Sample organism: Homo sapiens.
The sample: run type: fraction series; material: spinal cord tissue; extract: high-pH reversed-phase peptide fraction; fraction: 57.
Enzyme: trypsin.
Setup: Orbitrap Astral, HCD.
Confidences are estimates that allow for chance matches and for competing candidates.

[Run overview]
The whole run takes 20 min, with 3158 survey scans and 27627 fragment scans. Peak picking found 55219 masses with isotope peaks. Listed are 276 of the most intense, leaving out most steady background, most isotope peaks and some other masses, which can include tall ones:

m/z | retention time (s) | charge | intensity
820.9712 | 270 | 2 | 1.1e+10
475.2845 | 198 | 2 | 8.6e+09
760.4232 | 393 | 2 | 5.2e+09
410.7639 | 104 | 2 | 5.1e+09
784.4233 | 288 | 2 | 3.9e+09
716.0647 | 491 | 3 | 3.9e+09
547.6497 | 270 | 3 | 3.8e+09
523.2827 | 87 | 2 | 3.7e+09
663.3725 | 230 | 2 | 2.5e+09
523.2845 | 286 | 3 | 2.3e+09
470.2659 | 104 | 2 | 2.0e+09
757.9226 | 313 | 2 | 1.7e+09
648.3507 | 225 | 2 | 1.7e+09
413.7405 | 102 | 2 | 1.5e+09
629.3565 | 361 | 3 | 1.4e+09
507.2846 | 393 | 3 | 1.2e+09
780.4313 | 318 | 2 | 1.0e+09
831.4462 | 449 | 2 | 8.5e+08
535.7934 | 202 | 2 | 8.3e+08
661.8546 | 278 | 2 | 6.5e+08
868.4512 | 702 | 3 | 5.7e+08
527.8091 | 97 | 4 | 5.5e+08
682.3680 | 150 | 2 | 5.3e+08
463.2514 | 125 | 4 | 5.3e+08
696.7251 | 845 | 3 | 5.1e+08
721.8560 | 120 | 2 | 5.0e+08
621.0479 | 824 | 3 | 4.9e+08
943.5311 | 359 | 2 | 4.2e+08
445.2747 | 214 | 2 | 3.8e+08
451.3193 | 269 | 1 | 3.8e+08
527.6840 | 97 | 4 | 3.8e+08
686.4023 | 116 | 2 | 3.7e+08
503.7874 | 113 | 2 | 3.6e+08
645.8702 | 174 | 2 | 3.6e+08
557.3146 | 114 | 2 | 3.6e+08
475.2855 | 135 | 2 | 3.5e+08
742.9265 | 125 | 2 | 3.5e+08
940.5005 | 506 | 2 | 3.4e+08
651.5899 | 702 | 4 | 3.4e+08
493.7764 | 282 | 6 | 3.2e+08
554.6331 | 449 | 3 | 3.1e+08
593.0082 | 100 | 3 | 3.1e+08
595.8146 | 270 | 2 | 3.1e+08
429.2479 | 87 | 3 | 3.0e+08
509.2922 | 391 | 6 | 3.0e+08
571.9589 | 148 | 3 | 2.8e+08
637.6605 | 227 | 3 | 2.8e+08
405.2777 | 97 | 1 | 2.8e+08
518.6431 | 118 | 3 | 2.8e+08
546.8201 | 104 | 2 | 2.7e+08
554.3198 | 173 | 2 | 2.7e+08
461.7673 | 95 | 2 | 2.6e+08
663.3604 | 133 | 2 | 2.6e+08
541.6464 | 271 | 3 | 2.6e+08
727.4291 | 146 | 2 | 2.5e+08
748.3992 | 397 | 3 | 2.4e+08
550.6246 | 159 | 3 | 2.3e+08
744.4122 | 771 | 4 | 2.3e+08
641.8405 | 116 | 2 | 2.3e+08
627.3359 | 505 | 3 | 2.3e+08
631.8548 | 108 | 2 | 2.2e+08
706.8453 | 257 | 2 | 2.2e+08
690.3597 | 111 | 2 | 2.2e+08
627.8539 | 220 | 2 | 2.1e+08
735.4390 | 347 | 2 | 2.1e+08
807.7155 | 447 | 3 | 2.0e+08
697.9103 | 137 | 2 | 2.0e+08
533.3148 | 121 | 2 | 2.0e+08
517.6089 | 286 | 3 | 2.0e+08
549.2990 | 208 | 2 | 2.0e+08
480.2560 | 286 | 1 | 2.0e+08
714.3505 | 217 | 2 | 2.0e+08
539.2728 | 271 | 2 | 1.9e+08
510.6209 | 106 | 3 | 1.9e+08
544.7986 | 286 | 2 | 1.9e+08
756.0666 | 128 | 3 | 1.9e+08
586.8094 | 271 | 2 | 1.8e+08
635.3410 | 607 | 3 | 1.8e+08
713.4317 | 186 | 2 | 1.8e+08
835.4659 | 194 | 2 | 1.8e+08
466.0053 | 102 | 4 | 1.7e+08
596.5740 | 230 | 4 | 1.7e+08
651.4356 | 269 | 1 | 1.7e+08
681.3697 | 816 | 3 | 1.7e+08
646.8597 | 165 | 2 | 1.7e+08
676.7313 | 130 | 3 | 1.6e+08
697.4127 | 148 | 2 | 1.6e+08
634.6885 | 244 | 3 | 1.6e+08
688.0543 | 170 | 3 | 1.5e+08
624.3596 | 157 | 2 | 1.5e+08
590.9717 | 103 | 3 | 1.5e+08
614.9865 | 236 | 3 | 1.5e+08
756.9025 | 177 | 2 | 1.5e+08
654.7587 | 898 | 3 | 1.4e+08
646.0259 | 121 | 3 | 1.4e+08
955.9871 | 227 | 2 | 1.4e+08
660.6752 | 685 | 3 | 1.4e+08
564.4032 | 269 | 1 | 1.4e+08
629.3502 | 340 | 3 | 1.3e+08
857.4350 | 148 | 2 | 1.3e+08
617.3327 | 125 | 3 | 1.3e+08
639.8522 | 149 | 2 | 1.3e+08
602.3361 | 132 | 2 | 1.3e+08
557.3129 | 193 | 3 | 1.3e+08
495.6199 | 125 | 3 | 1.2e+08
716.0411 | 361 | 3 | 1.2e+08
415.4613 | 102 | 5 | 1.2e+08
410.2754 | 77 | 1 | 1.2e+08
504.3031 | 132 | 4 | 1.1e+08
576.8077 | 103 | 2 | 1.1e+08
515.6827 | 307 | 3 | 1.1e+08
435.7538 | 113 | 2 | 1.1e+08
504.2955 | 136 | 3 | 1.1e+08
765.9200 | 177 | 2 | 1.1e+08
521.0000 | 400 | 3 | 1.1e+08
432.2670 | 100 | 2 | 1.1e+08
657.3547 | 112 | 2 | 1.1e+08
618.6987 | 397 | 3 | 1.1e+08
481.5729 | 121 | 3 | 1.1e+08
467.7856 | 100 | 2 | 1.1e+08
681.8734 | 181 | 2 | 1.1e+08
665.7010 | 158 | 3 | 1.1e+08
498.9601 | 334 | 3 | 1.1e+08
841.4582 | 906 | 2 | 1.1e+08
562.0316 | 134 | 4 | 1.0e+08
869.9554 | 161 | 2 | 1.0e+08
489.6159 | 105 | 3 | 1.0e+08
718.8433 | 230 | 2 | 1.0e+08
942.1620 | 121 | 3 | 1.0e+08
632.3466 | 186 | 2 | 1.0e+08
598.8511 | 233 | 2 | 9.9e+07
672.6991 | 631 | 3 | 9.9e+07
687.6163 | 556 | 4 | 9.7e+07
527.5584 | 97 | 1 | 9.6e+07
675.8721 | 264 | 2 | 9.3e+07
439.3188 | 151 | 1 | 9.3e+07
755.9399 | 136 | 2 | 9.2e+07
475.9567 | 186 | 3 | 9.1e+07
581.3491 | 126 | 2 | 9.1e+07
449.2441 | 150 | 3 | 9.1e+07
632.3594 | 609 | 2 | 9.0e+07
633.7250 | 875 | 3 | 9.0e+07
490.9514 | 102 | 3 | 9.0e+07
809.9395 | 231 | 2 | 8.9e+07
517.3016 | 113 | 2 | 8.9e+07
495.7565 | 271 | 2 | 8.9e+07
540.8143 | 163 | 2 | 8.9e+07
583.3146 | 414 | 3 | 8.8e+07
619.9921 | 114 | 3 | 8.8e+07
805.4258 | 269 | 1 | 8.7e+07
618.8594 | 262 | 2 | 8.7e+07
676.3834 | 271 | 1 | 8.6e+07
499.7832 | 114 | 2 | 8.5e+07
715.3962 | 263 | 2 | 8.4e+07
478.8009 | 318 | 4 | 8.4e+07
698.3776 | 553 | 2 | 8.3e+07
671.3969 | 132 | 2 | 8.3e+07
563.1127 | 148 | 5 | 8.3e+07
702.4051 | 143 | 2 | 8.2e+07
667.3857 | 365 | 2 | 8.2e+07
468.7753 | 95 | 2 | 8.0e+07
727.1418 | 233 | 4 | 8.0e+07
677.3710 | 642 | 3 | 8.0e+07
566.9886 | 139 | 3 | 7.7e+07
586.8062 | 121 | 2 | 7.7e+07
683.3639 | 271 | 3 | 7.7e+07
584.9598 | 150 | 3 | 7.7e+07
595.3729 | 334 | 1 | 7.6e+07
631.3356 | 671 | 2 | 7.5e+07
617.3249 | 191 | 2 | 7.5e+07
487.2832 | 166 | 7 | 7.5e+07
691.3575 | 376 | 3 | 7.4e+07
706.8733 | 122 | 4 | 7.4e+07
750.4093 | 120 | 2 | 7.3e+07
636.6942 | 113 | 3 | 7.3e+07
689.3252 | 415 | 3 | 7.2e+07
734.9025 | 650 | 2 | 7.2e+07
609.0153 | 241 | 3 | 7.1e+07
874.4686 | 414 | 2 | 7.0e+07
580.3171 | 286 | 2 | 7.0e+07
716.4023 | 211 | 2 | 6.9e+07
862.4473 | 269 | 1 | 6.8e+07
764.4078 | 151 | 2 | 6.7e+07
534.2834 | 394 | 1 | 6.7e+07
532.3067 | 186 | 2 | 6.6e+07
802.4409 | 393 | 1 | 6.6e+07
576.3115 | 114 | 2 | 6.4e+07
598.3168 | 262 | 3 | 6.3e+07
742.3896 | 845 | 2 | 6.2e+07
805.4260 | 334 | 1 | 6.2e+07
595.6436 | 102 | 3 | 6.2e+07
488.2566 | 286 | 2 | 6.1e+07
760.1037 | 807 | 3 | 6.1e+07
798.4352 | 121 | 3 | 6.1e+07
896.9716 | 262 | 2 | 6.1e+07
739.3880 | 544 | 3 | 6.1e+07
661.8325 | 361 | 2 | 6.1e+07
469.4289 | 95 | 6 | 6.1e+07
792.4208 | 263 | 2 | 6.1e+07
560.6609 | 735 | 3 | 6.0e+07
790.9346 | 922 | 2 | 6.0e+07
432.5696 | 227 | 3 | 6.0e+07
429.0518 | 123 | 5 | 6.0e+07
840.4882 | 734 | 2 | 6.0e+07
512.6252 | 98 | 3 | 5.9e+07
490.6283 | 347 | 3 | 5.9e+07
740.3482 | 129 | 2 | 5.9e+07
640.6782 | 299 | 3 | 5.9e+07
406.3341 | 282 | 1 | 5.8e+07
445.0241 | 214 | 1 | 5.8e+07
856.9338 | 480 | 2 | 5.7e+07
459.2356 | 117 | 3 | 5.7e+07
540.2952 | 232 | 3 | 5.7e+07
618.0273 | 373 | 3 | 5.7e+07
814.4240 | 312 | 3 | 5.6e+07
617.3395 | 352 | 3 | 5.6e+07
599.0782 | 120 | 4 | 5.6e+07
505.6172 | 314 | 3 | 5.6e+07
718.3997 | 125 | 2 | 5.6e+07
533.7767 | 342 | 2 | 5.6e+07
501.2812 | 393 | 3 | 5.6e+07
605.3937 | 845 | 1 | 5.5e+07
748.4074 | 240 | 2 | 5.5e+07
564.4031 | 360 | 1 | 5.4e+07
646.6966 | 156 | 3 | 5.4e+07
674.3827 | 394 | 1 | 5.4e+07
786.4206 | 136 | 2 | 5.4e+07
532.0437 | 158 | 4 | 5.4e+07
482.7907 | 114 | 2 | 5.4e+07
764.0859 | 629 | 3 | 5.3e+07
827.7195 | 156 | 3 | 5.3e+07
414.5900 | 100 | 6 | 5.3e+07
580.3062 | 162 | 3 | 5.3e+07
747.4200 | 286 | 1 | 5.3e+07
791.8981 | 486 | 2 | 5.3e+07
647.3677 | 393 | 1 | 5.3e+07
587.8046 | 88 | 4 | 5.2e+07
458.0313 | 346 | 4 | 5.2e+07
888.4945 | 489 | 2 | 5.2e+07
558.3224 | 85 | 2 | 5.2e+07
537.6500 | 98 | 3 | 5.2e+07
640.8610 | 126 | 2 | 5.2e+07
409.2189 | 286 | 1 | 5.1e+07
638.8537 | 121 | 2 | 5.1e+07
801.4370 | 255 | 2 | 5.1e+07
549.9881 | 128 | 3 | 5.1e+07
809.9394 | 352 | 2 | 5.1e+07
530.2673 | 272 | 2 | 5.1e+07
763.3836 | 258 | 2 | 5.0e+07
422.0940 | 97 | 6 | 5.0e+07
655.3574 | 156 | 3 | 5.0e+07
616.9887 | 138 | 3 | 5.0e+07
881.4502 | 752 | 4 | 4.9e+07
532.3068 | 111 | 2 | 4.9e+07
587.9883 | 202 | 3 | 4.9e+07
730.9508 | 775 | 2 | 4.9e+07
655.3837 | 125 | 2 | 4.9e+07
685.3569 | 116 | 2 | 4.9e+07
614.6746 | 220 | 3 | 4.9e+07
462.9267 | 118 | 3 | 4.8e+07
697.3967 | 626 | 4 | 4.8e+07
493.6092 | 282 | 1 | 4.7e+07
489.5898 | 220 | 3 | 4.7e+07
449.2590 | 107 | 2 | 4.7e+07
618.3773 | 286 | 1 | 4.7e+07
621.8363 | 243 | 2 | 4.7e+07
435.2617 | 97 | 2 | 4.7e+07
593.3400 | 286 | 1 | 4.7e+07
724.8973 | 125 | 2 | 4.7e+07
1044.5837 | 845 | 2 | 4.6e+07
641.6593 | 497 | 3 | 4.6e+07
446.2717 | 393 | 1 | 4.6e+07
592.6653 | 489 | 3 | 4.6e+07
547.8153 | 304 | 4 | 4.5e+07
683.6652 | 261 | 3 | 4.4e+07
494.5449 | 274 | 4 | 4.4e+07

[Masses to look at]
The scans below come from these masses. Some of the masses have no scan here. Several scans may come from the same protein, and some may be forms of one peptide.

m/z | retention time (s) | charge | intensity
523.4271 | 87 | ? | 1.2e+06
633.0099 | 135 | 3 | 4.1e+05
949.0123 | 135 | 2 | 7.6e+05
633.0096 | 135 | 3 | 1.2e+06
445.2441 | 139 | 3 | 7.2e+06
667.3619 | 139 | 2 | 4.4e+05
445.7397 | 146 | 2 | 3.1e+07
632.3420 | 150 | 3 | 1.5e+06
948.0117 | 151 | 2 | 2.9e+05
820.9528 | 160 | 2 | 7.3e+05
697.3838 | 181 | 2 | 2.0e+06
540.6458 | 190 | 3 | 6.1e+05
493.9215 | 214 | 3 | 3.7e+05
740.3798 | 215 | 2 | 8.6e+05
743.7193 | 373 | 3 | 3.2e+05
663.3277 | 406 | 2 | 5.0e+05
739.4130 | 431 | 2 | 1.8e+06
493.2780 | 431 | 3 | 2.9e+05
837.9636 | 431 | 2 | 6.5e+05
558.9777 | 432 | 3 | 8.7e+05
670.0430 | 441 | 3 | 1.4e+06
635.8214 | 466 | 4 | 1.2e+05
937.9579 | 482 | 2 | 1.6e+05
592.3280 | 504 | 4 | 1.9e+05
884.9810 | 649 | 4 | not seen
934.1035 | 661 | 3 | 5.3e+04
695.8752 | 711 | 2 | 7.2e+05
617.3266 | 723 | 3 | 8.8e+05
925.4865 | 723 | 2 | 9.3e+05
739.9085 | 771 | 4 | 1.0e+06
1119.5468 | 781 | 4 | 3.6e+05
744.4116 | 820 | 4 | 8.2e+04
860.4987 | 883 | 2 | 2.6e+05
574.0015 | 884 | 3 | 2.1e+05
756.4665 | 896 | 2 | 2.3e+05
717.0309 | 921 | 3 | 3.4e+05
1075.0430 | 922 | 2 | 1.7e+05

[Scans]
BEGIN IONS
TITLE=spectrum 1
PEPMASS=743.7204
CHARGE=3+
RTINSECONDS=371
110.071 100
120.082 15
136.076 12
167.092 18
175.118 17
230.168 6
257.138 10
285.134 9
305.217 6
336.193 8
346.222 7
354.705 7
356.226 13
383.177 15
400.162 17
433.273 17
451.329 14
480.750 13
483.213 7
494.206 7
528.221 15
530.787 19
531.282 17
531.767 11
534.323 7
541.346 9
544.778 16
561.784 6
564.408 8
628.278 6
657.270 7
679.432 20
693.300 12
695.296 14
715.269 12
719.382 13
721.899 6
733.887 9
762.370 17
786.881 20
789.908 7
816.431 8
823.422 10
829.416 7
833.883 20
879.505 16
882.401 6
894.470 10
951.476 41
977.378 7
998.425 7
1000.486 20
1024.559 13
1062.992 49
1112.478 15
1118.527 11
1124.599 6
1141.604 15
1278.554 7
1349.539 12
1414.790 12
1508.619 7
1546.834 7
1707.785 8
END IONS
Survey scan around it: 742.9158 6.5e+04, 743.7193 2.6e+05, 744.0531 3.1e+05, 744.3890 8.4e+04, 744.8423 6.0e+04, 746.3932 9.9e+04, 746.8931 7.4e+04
Peptide call: (+304.21)-QFQDAGHFDAEN(+0.98)IK(+304.21) 98%
Identified fragments:
  110.071 imm H
  120.082 imm F
  305.217 whole tag
  400.162 internal-HFD
  433.273 b1
  544.778 b7^2
  564.408 y2
  679.432 y3
  823.422 b4
  879.505 y5
  894.470 b5
  951.476 b6
  1124.599 y7-NH3
  1141.604 y7

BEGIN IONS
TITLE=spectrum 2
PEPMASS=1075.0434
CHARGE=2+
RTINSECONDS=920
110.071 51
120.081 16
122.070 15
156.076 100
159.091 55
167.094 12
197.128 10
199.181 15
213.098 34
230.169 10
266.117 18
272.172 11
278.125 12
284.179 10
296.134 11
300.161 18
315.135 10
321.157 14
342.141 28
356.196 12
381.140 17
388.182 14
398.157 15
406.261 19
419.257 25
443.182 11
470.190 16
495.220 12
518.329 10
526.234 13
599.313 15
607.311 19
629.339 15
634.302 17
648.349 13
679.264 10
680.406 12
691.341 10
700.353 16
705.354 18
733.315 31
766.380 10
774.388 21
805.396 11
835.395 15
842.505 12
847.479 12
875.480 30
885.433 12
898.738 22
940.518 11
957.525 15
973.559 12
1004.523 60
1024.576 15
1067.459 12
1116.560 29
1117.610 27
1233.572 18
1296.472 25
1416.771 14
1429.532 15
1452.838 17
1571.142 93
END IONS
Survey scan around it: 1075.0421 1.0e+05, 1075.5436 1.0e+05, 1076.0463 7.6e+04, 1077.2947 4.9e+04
Peptide call: (+304.21)-NVEDIELWLYEVEGH 99%
Identified fragments:
  110.071 imm H
  156.076 y1
  159.091 imm W
  213.098 y2
  342.141 y3
  419.257 b1
  518.329 b2
  733.315 y6
  847.479 a5
  875.480 b5
  1004.523 b6
  1117.610 b7
  1416.771 b9

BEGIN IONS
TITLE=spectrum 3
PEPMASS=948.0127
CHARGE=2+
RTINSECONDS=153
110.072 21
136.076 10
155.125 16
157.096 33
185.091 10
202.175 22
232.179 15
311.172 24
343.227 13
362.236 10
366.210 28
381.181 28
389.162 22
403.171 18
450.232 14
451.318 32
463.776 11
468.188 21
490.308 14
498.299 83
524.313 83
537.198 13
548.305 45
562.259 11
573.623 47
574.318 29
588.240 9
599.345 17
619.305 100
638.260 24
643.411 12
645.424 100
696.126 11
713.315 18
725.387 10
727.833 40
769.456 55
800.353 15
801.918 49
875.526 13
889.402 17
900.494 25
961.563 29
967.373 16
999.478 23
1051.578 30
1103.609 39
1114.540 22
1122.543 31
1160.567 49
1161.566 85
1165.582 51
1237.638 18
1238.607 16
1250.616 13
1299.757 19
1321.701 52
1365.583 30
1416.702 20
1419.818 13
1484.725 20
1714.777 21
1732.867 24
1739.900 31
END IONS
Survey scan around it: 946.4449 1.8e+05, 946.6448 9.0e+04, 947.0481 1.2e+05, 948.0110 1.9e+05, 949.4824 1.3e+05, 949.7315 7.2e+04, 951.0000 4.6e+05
Peptide call: (+304.21)-TEEQMAQQPPK(+304.21) 90%
Identified fragments:
  451.318 y1
  645.424 y3
  1103.609 y7
  1122.543 b7
  1250.616 b8

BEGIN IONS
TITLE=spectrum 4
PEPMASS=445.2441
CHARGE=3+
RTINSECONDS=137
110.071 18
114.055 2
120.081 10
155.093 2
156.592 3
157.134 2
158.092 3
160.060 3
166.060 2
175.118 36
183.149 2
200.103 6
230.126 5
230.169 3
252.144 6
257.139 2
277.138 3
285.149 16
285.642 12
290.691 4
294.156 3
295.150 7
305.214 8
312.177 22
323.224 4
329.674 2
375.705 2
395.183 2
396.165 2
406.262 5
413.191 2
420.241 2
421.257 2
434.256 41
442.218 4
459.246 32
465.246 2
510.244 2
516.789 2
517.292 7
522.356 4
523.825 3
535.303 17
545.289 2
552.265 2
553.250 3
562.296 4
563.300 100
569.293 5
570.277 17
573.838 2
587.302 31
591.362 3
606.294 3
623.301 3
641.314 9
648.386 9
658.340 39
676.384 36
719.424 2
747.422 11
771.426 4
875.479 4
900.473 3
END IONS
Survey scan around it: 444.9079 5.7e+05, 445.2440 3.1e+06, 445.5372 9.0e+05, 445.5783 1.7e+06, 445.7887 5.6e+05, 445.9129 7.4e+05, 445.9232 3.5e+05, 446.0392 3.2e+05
Peptide call: (+304.21)-EELAQFHR 99%
Identified fragments:
  110.071 imm H
  120.081 imm F
  156.592 y2^2
  158.092 y1-NH3
  175.118 y1
  200.103 internal-AQ
  230.126 y3^2
  285.642 y4-NH3^2
  294.156 y4^2
  295.150 y2-NH3
  305.214 whole tag
  312.177 y2
  329.674 y5^2
  406.262 a1
  413.191 internal-QFH
  434.256 b1
  442.218 y3-NH3
  459.246 y3
  535.303 a2
  545.289 b2-H2O
  563.300 b2
  569.293 y4-H2O
  570.277 y4-NH3
  587.302 y4
  641.314 y5-NH3
  648.386 a3
  658.340 y5
  676.384 b3
  719.424 a4
  747.422 b4
  771.426 y6
  875.479 b5
  900.473 y7

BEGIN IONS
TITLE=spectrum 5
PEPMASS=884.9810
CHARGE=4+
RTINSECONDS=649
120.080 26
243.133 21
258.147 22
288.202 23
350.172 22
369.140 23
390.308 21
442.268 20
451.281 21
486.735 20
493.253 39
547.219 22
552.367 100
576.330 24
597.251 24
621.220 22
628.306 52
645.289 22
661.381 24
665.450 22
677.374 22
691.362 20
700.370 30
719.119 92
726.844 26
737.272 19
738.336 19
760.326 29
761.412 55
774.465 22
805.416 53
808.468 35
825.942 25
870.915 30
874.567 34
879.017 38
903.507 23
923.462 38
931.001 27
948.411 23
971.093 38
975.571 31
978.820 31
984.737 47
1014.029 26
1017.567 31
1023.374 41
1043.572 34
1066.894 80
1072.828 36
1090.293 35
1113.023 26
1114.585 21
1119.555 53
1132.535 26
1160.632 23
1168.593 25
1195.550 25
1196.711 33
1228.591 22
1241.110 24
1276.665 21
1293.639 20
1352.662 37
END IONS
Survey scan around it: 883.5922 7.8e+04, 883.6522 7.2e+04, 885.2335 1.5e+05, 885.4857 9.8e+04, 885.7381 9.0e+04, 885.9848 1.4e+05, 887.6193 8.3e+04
Peptide call: (+304.21)-ENLLEEQGSIALRQEQIDN(+0.98)QTRITK(+304.21) isolated at M+1 20%; (+304.21)-ENLLEEQGSIALRQEQ(+0.98)IDNQTRITK(+304.21) isolated at M+1 10%; (+304.21)-ENLLEEQ(+0.98)GSIALRQEQIDNQTRITK(+304.21) isolated at M+1 10%; (+304.21)-ENLLEEQGSIALRQEQIDNQ(+0.98)TRITK(+304.21) isolated at M+1 10%; something unlisted 50%
Identified fragments (best match):
  552.367 y2
  661.381 b3
  665.450 y3
  774.465 b4
  825.942 y11^2
  903.507 b5

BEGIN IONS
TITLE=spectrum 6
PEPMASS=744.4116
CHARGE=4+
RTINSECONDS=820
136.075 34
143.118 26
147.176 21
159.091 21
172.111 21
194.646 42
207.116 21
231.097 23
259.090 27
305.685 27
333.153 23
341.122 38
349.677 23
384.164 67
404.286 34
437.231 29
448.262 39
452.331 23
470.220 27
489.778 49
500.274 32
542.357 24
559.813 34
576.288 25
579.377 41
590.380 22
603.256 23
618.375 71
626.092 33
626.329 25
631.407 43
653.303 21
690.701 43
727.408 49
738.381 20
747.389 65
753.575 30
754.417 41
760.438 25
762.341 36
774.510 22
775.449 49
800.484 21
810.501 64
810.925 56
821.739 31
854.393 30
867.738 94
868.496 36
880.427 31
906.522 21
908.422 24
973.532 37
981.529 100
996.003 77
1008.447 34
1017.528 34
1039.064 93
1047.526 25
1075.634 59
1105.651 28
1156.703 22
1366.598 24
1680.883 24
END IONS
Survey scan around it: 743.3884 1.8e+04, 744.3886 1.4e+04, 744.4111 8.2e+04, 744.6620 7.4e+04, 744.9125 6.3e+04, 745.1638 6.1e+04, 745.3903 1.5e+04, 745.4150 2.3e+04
Peptide call: (+304.21)-EAIVTSEELGQDLEHVEVLQK(+304.21) 90%
Identified fragments:
  579.377 y2
  590.380 a3
  618.375 b3
  690.701 y15^3
  774.510 y4-NH3
  800.484 b5-H2O
  906.522 y13^2
  1156.703 y7

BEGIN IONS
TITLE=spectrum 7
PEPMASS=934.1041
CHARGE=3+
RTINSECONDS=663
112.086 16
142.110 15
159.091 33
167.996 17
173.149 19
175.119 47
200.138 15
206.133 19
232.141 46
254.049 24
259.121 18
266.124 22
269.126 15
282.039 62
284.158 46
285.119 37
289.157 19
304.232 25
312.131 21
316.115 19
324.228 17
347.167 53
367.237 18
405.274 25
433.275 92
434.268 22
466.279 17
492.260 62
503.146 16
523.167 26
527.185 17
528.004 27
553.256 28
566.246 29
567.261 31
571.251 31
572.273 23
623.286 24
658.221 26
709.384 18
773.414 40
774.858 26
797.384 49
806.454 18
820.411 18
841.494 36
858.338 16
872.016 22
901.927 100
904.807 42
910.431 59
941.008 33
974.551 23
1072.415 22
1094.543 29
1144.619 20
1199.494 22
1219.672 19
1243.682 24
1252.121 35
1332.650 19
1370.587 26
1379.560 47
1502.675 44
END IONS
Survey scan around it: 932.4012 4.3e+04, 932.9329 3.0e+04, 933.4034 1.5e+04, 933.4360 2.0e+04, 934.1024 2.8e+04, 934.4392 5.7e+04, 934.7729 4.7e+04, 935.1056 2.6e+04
Peptide call: (+304.21)-QPPDSGPMC(+57.02)DLLWSDPQPQN(+0.98)GR 80%; something unlisted 20%
Identified fragments:
  112.086 imm R-NH3
  159.091 imm W
  175.119 y1
  232.141 y2
  347.167 y3
  405.274 a1
  433.275 b1
  572.273 y5
  797.384 y7
  1502.675 b11

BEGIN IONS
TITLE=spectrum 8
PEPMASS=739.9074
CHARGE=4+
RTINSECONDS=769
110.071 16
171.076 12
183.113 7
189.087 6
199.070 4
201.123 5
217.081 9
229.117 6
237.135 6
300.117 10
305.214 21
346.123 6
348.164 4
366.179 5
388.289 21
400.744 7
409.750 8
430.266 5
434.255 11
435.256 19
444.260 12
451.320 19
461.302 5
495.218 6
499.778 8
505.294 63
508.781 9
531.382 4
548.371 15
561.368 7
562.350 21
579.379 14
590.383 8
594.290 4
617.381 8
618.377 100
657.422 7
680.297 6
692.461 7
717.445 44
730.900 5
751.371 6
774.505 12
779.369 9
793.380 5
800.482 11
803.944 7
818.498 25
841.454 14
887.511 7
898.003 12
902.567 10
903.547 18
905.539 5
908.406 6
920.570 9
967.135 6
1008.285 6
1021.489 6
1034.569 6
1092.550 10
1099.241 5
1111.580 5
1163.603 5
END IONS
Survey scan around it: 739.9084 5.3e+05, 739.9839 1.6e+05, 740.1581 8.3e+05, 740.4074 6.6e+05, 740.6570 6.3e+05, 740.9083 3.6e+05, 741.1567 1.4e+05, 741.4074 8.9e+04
Peptide call: (+304.21)-EAIVTSEELGQD(-18.01)LEHVEVLQK(+304.21) 40%; (+304.21)-EAIVTSEELGQDLE(-18.01)HVEVLQK(+304.21) 30%; (+304.21)-EAIVTSEE(-18.01)LGQDLEHVEVLQK(+304.21) 5%; something unlisted 25%
The peaks do not settle the modification site.
Identified fragments (best match):
  110.071 imm H
  171.076 internal-TS-H2O
  183.113 internal-VT-H2O
  189.087 internal-TS
  199.070 internal-SE-H2O
  201.123 internal-VT
  217.081 internal-SE
  229.117 internal-VE
  237.135 internal-HV
  305.214 whole tag
  346.123 internal-SEE
  348.164 internal-EHV-H2O
  366.179 internal-EHV
  434.255 b1
  451.320 y1
  495.218 internal-EHVE
  505.294 b2
  561.368 y2-H2O
  562.350 y2-NH3
  579.379 y2
  590.383 a3
  618.377 b3
  692.461 y3
  717.445 b4
  774.505 y4-NH3
  800.482 b5-H2O
  803.944 y11-NH3^2
  818.498 b5
  887.511 b6-H2O
  902.567 y5-H2O
  903.547 y5-NH3
  920.570 y5
  1034.569 b7
  1111.580 y17-H2O^2
  1163.603 b8

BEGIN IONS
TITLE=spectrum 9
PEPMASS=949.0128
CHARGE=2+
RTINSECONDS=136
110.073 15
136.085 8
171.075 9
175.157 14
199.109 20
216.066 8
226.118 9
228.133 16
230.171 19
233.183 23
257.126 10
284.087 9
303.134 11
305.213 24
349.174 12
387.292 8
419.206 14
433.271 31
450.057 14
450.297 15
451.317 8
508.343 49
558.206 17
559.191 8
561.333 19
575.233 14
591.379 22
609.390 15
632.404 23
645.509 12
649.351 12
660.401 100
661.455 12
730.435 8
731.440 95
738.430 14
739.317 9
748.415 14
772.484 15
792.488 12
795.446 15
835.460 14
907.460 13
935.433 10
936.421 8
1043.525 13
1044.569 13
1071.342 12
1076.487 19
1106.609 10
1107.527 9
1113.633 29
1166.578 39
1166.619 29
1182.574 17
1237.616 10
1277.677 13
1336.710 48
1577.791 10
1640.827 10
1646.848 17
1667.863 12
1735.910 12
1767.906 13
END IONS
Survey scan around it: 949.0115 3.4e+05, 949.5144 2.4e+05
Peptide call: (+304.21)-QQVAPTDDETGK(+304.21) 99%
Identified fragments:
  199.109 internal-PT
  228.133 internal-QV
  305.213 whole tag
  433.271 b1
  451.317 y1
  508.343 y2
  558.206 internal-PTDDE
  561.333 b2
  591.379 y3-H2O
  609.390 y3
  632.404 a3
  660.401 b3
  731.440 b4
  738.430 y4
  835.460 y5-H2O
  1044.569 b7
  1166.578 y8
  1237.616 y9
  1336.710 y10

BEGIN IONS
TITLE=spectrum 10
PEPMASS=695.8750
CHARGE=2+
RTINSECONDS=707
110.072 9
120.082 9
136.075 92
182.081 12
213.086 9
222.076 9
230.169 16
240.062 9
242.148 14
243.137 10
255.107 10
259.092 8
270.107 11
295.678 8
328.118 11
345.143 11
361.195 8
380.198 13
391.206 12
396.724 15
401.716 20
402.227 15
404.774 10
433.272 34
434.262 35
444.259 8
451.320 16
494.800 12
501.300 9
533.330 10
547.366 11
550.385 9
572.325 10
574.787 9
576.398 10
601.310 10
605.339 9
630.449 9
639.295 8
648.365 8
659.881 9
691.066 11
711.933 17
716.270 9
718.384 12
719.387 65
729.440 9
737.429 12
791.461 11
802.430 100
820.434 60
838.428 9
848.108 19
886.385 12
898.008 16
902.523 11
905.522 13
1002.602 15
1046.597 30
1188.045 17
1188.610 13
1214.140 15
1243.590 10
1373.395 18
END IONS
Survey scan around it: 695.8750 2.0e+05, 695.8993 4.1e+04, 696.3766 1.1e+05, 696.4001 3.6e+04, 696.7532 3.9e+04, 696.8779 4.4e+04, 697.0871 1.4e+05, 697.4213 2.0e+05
Peptide call: (+304.21)-EVGETLLYY 99%
Identified fragments:
  136.075 imm Y
  182.081 y1
  345.143 y2
  719.387 b4
  802.430 b5-H2O
  820.434 b5
  1046.597 b7

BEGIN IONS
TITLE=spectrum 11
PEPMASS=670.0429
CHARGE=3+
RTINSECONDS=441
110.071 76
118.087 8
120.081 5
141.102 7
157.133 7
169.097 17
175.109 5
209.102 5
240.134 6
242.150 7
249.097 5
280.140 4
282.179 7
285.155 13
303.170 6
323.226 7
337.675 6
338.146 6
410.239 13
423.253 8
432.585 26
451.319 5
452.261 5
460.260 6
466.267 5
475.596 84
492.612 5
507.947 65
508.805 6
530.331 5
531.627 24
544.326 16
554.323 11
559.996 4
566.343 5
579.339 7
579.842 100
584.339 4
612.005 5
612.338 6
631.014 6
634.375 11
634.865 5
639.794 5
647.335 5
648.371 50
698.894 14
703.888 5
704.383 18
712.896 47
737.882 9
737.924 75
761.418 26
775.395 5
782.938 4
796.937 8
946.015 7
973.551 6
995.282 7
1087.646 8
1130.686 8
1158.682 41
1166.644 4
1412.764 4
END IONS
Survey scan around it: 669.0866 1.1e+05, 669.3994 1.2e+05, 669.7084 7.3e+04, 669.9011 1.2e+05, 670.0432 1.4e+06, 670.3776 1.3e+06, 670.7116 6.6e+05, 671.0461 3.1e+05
Peptide call: (+304.21)-RLEAELAAHEPAIQGV 99%
Identified fragments:
  110.071 imm H
  118.087 y1
  141.102 internal-PA-CO
  169.097 internal-PA
  175.109 y2
  209.102 internal-AH
  242.150 internal-IQ
  280.140 internal-AAH
  282.179 internal-PAI
  285.155 y3-H2O
  303.170 y3
  338.146 internal-AHE
  410.239 internal-PAIQ
  452.261 b5^2
  508.805 b6^2
  544.326 b7^2
  579.842 b8^2
  584.339 y6
  648.371 b9^2
  703.888 b10-H2O^2
  704.383 b10-NH3^2
  712.896 b10^2
  761.418 b11^2
  796.937 b12^2
  946.015 b15^2
  1087.646 b7
  1130.686 a8
  1158.682 b8

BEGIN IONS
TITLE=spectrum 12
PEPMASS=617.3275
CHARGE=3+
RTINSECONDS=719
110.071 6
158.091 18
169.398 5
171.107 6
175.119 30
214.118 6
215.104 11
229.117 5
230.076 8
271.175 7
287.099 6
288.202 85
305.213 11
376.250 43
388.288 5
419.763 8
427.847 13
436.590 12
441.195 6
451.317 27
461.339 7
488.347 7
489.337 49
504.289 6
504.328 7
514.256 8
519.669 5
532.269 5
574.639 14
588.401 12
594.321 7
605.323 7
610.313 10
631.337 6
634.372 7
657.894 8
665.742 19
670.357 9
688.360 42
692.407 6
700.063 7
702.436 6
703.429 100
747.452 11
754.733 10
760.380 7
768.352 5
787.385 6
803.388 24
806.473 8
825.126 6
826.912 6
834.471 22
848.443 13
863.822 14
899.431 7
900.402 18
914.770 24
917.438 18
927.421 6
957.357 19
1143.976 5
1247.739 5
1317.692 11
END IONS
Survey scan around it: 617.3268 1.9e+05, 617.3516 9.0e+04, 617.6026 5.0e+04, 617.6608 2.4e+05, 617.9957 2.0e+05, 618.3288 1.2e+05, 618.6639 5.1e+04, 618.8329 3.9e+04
Peptide call: (+304.21)-ALVDMVNDGVEDLR 99%
Identified fragments:
  158.091 y1-NH3
  175.119 y1
  214.118 internal-VN
  215.104 internal-VD
  229.117 internal-VE
  230.076 internal-ND
  271.175 y2-NH3
  287.099 internal-NDG
  288.202 y2
  305.213 whole tag
  376.250 b1
  461.339 a2
  489.337 b2
  514.256 y4-H2O
  532.269 y4
  588.401 b3
  631.337 y5
  670.357 y6-H2O
  688.360 y6
  703.429 b4
  803.388 y7
  806.473 a5
  834.471 b5
  899.431 y8-H2O
  900.402 y8-NH3
  917.438 y8

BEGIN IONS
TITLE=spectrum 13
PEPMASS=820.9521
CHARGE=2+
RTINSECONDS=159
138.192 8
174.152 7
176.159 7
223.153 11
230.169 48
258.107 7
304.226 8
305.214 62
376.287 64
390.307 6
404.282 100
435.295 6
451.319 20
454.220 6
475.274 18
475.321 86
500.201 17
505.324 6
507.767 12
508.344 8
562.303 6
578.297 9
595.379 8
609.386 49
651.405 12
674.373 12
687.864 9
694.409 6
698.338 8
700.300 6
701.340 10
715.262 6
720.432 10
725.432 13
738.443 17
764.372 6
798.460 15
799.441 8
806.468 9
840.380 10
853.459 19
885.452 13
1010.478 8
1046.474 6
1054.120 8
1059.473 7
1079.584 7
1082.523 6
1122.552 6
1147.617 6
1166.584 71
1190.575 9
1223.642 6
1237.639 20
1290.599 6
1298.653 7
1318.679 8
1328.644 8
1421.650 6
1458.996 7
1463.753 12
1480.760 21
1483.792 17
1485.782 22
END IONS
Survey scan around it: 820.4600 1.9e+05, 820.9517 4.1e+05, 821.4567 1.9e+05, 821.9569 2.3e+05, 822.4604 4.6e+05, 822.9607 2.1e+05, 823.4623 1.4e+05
Against scan 9, the neutral mass is about 256.12 Da lighter. Shared peaks include scan 9's y1, y2, y3, y4, y8 and y9. Moved by the same mass: that scan's b3 to 404.282 (b1 here), b4 to 475.321 (b2 here).
Peptide call: (+304.21)-VAPTDDETGK(+304.21) 99%
Identified fragments:
  305.214 whole tag
  376.287 a1
  404.282 b1
  451.319 y1
  475.321 b2
  508.344 y2
  609.386 y3
  720.432 y4-H2O
  738.443 y4
  853.459 y5
  885.452 b6-H2O
  1166.584 y8
  1190.575 b9
  1237.639 y9

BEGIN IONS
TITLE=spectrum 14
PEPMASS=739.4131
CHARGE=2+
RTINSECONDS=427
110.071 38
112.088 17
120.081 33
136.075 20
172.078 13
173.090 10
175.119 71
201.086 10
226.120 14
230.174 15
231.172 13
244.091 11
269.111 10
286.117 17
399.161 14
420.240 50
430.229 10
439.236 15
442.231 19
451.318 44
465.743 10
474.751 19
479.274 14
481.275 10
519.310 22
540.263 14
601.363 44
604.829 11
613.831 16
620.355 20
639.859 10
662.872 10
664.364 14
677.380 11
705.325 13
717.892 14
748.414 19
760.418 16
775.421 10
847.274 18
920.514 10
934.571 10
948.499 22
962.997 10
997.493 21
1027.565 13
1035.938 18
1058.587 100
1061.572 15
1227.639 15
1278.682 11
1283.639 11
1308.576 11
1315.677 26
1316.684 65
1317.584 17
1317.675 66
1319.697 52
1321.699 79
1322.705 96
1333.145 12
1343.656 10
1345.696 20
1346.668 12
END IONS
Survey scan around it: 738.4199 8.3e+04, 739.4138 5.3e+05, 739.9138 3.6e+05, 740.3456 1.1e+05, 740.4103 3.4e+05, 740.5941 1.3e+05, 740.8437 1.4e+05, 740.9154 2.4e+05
Peptide call: (+304.21)-DVTGAEALLER 99%
Identified fragments:
  112.088 imm R-NH3
  175.119 y1
  420.240 b1
  519.310 b2
  601.363 y5
  620.355 b3
  677.380 b4
  748.414 b5
  948.499 b7
  1058.587 y10
  1061.572 b8

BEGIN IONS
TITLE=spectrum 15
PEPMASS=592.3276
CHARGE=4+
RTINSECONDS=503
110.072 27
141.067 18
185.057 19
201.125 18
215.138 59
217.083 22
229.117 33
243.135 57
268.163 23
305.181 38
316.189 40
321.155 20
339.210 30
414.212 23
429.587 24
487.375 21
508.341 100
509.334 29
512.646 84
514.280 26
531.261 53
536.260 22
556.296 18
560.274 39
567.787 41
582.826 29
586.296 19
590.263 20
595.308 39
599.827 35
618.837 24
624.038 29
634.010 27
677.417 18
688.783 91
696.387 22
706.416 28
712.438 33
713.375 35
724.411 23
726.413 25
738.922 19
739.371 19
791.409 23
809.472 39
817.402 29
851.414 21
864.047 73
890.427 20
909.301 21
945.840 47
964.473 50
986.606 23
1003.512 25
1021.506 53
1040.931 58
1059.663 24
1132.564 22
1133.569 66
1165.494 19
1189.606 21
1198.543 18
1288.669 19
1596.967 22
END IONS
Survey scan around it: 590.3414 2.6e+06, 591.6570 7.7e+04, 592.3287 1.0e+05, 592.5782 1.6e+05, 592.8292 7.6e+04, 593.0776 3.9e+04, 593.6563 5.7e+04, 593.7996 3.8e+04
Peptide call: LEAELAAHEPAIQGVLDTGK(+304.21) 90%
Identified fragments:
  110.072 imm H
  215.138 a2
  243.135 b2
  508.341 y2
  531.261 b10^2
  556.296 b5
  706.416 y4-H2O
  724.411 y4
  964.473 b9
  1132.564 b11

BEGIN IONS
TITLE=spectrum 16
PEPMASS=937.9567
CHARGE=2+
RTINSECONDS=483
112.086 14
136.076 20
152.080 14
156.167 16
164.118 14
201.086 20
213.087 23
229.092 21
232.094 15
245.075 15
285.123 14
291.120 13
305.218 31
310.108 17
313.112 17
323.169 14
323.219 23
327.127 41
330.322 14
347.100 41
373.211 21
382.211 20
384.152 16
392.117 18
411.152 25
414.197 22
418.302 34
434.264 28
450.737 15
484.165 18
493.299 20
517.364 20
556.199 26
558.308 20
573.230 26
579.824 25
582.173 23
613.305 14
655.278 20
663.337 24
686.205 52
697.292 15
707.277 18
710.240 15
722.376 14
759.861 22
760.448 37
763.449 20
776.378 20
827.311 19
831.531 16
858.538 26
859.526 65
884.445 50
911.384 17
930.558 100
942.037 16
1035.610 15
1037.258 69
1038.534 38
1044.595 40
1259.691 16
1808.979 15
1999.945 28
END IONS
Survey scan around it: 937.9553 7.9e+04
Peptide call: unidentified

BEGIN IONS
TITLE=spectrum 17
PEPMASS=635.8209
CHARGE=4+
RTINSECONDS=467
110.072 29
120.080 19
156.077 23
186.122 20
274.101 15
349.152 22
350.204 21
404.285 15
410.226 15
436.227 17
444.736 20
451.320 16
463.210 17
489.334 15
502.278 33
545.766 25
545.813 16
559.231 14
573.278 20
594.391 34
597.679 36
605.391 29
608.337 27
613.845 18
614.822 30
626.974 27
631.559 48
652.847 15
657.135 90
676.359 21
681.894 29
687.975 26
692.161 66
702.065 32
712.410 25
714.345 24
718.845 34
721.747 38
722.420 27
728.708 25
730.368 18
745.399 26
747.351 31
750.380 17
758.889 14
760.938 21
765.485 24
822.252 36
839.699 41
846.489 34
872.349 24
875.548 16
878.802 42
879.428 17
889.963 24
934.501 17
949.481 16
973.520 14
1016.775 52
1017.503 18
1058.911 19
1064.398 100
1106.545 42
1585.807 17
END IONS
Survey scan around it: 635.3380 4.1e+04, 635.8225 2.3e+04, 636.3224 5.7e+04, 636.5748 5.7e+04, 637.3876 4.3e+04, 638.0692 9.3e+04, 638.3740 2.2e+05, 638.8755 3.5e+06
Peptide call: (+304.21)-LDETGNLM(+15.99)ISEGHFASETIR 60%; something unlisted 40%
Identified fragments:
  110.072 imm H
  120.080 imm F
  186.122 y3-H2O^2
  626.974 y17^3
  631.559 p-NH3^4
  676.359 y6
  745.399 b4-H2O
  747.351 y13^2
  1017.503 y9

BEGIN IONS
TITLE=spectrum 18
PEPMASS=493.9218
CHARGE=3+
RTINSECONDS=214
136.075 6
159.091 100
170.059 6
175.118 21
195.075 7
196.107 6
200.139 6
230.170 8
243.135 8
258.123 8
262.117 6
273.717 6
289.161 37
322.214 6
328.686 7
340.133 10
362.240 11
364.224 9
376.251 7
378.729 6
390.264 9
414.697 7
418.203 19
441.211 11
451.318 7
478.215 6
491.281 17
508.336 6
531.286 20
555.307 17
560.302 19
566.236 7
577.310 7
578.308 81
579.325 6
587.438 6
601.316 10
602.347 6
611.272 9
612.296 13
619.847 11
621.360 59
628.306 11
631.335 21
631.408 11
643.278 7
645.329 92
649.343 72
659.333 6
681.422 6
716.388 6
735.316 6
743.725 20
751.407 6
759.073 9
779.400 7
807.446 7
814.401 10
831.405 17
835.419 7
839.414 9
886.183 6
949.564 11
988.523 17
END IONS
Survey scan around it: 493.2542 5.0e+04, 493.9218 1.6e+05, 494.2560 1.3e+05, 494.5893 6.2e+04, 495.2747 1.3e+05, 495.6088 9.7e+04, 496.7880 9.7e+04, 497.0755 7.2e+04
Peptide call: (+304.21)-GESAWNLENR 99%
Identified fragments:
  159.091 imm W
  175.118 y1
  243.135 internal-LE
  258.123 internal-AW
  289.161 y2
  418.203 y3
  491.281 b2
  531.286 y4
  560.302 b3-H2O
  578.308 b3
  628.306 y5-NH3
  631.335 b4-H2O
  645.329 y5
  649.343 b4
  831.405 y6
  835.419 b5

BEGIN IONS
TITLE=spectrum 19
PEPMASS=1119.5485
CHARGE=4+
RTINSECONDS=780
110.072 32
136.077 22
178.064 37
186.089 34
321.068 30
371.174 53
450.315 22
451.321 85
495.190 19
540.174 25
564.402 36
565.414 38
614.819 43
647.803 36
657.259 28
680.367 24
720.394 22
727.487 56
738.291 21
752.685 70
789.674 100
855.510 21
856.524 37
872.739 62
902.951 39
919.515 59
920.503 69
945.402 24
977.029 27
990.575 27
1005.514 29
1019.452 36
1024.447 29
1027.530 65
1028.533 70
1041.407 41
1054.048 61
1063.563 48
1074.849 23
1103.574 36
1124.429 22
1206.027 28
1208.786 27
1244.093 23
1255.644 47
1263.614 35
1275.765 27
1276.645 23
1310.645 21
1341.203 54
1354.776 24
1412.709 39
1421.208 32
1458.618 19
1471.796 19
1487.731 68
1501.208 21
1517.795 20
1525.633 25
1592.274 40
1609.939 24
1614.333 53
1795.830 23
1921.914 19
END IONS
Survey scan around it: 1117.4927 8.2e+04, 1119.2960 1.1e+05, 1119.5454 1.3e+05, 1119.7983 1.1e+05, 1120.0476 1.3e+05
Peptide call: (+304.21)-ESIDGLPETLVLEDHTAIGQEQC(+57.02)C(+57.02)PIC(+57.02)C(+57.02)SEYIK(+304.21) isolated at M+2 85%; something unlisted 15%
Identified fragments:
  110.072 imm H
  136.077 imm Y
  371.174 internal-C(+57.02)PI
  451.321 y1
  540.174 internal-C(+57.02)SEY
  564.402 y2
  856.524 y4
  919.515 b6
  977.029 b15^2
  1027.530 b16^2
  1054.048 b17-H2O^2
  1103.574 y6
  1263.614 y7
  1276.645 b21^2

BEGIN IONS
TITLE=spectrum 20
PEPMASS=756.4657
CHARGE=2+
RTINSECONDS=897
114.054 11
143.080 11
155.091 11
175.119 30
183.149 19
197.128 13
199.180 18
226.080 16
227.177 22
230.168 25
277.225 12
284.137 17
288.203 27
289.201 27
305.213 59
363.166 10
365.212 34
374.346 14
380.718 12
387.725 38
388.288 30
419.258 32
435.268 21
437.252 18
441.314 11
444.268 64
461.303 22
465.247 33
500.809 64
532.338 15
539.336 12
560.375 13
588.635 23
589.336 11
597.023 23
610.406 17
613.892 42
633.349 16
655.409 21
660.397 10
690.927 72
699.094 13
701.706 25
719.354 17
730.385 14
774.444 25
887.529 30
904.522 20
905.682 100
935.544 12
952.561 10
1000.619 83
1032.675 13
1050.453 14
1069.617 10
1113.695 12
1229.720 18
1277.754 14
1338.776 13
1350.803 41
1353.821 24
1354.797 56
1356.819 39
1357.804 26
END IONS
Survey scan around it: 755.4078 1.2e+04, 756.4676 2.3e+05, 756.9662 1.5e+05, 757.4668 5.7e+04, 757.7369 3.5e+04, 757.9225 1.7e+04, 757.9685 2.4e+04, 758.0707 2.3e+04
Peptide call: (+304.21)-ALAQYLLFLR 60%; something unlisted 40%
Identified fragments:
  175.119 y1
  288.203 y2
  305.213 whole tag
  435.268 y3
  560.375 b3
  935.544 y7-NH3
  952.561 y7

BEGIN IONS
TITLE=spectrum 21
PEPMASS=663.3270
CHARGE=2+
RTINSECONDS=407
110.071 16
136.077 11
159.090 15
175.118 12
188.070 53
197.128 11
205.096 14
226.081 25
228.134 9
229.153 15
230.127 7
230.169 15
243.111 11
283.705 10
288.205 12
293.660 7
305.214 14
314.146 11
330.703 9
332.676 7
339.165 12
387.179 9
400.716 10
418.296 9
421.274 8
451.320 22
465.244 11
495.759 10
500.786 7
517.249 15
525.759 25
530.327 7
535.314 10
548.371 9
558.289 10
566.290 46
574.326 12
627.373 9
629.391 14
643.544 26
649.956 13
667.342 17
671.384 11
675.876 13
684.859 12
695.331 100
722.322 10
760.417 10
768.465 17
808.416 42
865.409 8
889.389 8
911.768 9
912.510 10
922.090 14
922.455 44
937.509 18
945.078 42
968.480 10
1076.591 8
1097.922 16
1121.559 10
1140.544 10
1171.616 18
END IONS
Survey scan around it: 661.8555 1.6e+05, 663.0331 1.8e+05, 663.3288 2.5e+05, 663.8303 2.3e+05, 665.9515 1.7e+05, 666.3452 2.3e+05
Peptide call: (+304.21)-C(+57.02)TELNQAW 98%
Identified fragments:
  159.090 imm W
  205.096 y1
  305.214 whole tag
  314.146 internal-NQA
  465.244 b1
  566.290 b2
  667.342 a3
  695.331 b3
  808.416 b4
  922.455 b5
  1121.559 b7

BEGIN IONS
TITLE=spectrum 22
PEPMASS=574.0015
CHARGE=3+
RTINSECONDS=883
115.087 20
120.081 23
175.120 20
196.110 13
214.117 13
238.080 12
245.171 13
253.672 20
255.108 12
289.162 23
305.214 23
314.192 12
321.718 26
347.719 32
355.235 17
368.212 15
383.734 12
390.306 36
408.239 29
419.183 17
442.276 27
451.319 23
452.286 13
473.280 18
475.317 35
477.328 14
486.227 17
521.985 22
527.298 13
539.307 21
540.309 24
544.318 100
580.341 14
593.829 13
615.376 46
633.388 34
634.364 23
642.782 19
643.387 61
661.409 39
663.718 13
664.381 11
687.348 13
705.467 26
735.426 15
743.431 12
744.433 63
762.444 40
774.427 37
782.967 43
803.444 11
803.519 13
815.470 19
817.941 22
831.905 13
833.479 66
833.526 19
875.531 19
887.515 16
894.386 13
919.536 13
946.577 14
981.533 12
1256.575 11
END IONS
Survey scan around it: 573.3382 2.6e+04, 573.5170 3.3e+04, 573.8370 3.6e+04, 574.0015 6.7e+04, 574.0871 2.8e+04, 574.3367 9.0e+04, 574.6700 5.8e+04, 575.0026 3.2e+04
Peptide call: (+304.21)-LGWTALMVAAINR 99%
Identified fragments:
  175.120 y1
  289.162 y2
  305.214 whole tag
  355.235 internal-VAAI
  390.306 a1
  473.280 y4
  475.317 b2
  527.298 y5-NH3
  544.318 y5
  643.387 y6
  661.409 b3
  744.433 b4-H2O
  762.444 b4
  774.427 y7
  815.470 b5-H2O
  833.479 b5
  887.515 y8
  946.577 b6

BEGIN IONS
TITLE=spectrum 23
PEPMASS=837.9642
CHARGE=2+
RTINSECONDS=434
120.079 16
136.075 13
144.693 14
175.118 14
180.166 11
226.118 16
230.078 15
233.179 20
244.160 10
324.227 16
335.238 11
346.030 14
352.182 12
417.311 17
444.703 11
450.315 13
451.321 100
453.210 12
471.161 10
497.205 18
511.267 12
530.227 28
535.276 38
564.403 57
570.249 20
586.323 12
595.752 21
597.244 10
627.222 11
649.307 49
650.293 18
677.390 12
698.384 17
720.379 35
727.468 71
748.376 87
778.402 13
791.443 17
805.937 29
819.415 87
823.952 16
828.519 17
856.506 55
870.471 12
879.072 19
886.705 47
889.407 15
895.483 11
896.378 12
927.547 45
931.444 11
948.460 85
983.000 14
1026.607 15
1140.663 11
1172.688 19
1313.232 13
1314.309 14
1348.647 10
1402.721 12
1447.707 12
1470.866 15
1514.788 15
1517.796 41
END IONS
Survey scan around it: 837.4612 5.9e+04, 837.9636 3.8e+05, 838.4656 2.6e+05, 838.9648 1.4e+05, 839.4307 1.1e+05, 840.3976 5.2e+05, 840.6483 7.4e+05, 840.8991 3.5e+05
Peptide call: (+304.21)-DDNVAEYLK(+304.21) 99%
Identified fragments:
  136.075 imm Y
  230.078 internal-DN
  451.321 y1
  535.276 b2
  564.403 y2
  649.307 b3
  720.379 a4
  727.468 y3
  748.376 b4
  819.415 b5
  856.506 y4
  927.547 y5
  931.444 b6-NH3
  948.460 b6
  1026.607 y6
  1140.663 y7

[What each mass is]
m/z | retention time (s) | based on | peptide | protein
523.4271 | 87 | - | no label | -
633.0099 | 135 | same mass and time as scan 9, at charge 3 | (+304.21)-QQVAPTDDETGK(+304.21) | SPTAN1
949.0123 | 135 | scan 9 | (+304.21)-QQVAPTDDETGK(+304.21) | SPTAN1
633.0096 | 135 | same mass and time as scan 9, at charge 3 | (+304.21)-QQVAPTDDETGK(+304.21) | SPTAN1
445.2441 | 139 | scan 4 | (+304.21)-EELAQFHR | POR
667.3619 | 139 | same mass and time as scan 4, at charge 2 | (+304.21)-EELAQFHR | POR
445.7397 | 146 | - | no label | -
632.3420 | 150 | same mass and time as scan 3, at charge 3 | (+304.21)-TEEQMAQQPPK(+304.21) | GRAMD4
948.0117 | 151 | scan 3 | (+304.21)-TEEQMAQQPPK(+304.21) | GRAMD4
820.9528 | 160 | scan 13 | (+304.21)-VAPTDDETGK(+304.21) | SPTAN1
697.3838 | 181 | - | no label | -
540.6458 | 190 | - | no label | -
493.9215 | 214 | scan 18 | (+304.21)-GESAWNLENR | PGAM1
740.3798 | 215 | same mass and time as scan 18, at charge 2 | (+304.21)-GESAWNLENR | PGAM1
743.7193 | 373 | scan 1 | (+304.21)-QFQDAGHFDAEN(+0.98)IK(+304.21) | SPTAN1
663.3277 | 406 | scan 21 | (+304.21)-C(+57.02)TELNQAW | SPTAN1
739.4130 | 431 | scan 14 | (+304.21)-DVTGAEALLER | SPTAN1
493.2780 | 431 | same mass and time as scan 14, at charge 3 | (+304.21)-DVTGAEALLER | SPTAN1
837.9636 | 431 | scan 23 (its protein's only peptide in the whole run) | (+304.21)-DDNVAEYLK(+304.21) | TMCC2 (or a close relative) (rests on one peptide)
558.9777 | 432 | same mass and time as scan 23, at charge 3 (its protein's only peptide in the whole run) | (+304.21)-DDNVAEYLK(+304.21) | TMCC2 (or a close relative) (rests on one peptide)
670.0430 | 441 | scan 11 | (+304.21)-RLEAELAAHEPAIQGV | SPTAN1
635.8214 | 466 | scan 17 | (+304.21)-LDETGNLM(+15.99)ISEGHFASETIR (uncertain) | SPTAN1, if the peptide is right
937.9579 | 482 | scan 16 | no label | -
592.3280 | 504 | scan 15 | LEAELAAHEPAIQGVLDTGK(+304.21) | SPTAN1
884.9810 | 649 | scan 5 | (+304.21)-ENLLEEQGSIALRQEQIDN(+0.98)QTRITK(+304.21) isolated at M+1 (only a guess) | SPTAN1, if the peptide is right
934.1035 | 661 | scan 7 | (+304.21)-QPPDSGPMC(+57.02)DLLWSDPQPQN(+0.98)GR (uncertain) | PPP5C, if the peptide is right
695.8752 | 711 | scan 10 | (+304.21)-EVGETLLYY | POR
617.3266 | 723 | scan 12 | (+304.21)-ALVDMVNDGVEDLR | GSTP1
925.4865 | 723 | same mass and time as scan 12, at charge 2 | (+304.21)-ALVDMVNDGVEDLR | GSTP1
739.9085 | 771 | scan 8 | (+304.21)-EAIVTSEELGQD(-18.01)LEHVEVLQK(+304.21) (only a guess) | SPTAN1, if the peptide is right
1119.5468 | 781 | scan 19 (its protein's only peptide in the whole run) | (+304.21)-ESIDGLPETLVLEDHTAIGQEQC(+57.02)C(+57.02)PIC(+57.02)C(+57.02)SEYIK(+304.21) isolated at M+2 | PJA2 (rests on one peptide)
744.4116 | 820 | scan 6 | (+304.21)-EAIVTSEELGQDLEHVEVLQK(+304.21) | SPTAN1
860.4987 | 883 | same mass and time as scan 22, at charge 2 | (+304.21)-LGWTALMVAAINR | CLPB
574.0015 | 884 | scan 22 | (+304.21)-LGWTALMVAAINR | CLPB
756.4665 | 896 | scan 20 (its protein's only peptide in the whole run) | (+304.21)-ALAQYLLFLR (uncertain) | PXMP2, if the peptide is right (rests on one peptide)
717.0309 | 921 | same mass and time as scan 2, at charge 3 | (+304.21)-NVEDIELWLYEVEGH | SPTAN1
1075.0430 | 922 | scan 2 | (+304.21)-NVEDIELWLYEVEGH | SPTAN1

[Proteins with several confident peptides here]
- Scans 1, 2, 6, 9, 11, 13, 14, 15 and 21: 9 peptides of Spectrin alpha chain, non-erythrocytic 1 (SPTAN1, Q13813). These scans cover residues 169-189, 686-700, 743-756, 958-969, 1314-1321, 1370-1380 and 1808-1828 of its 2472 residues. Scans 5, 8 and 17 may belong here too.
- Scans 4 and 10: 2 peptides of NADPH--cytochrome P450 reductase (POR, P16435). These scans cover residues 556-564 and 577-584 of its 677 residues.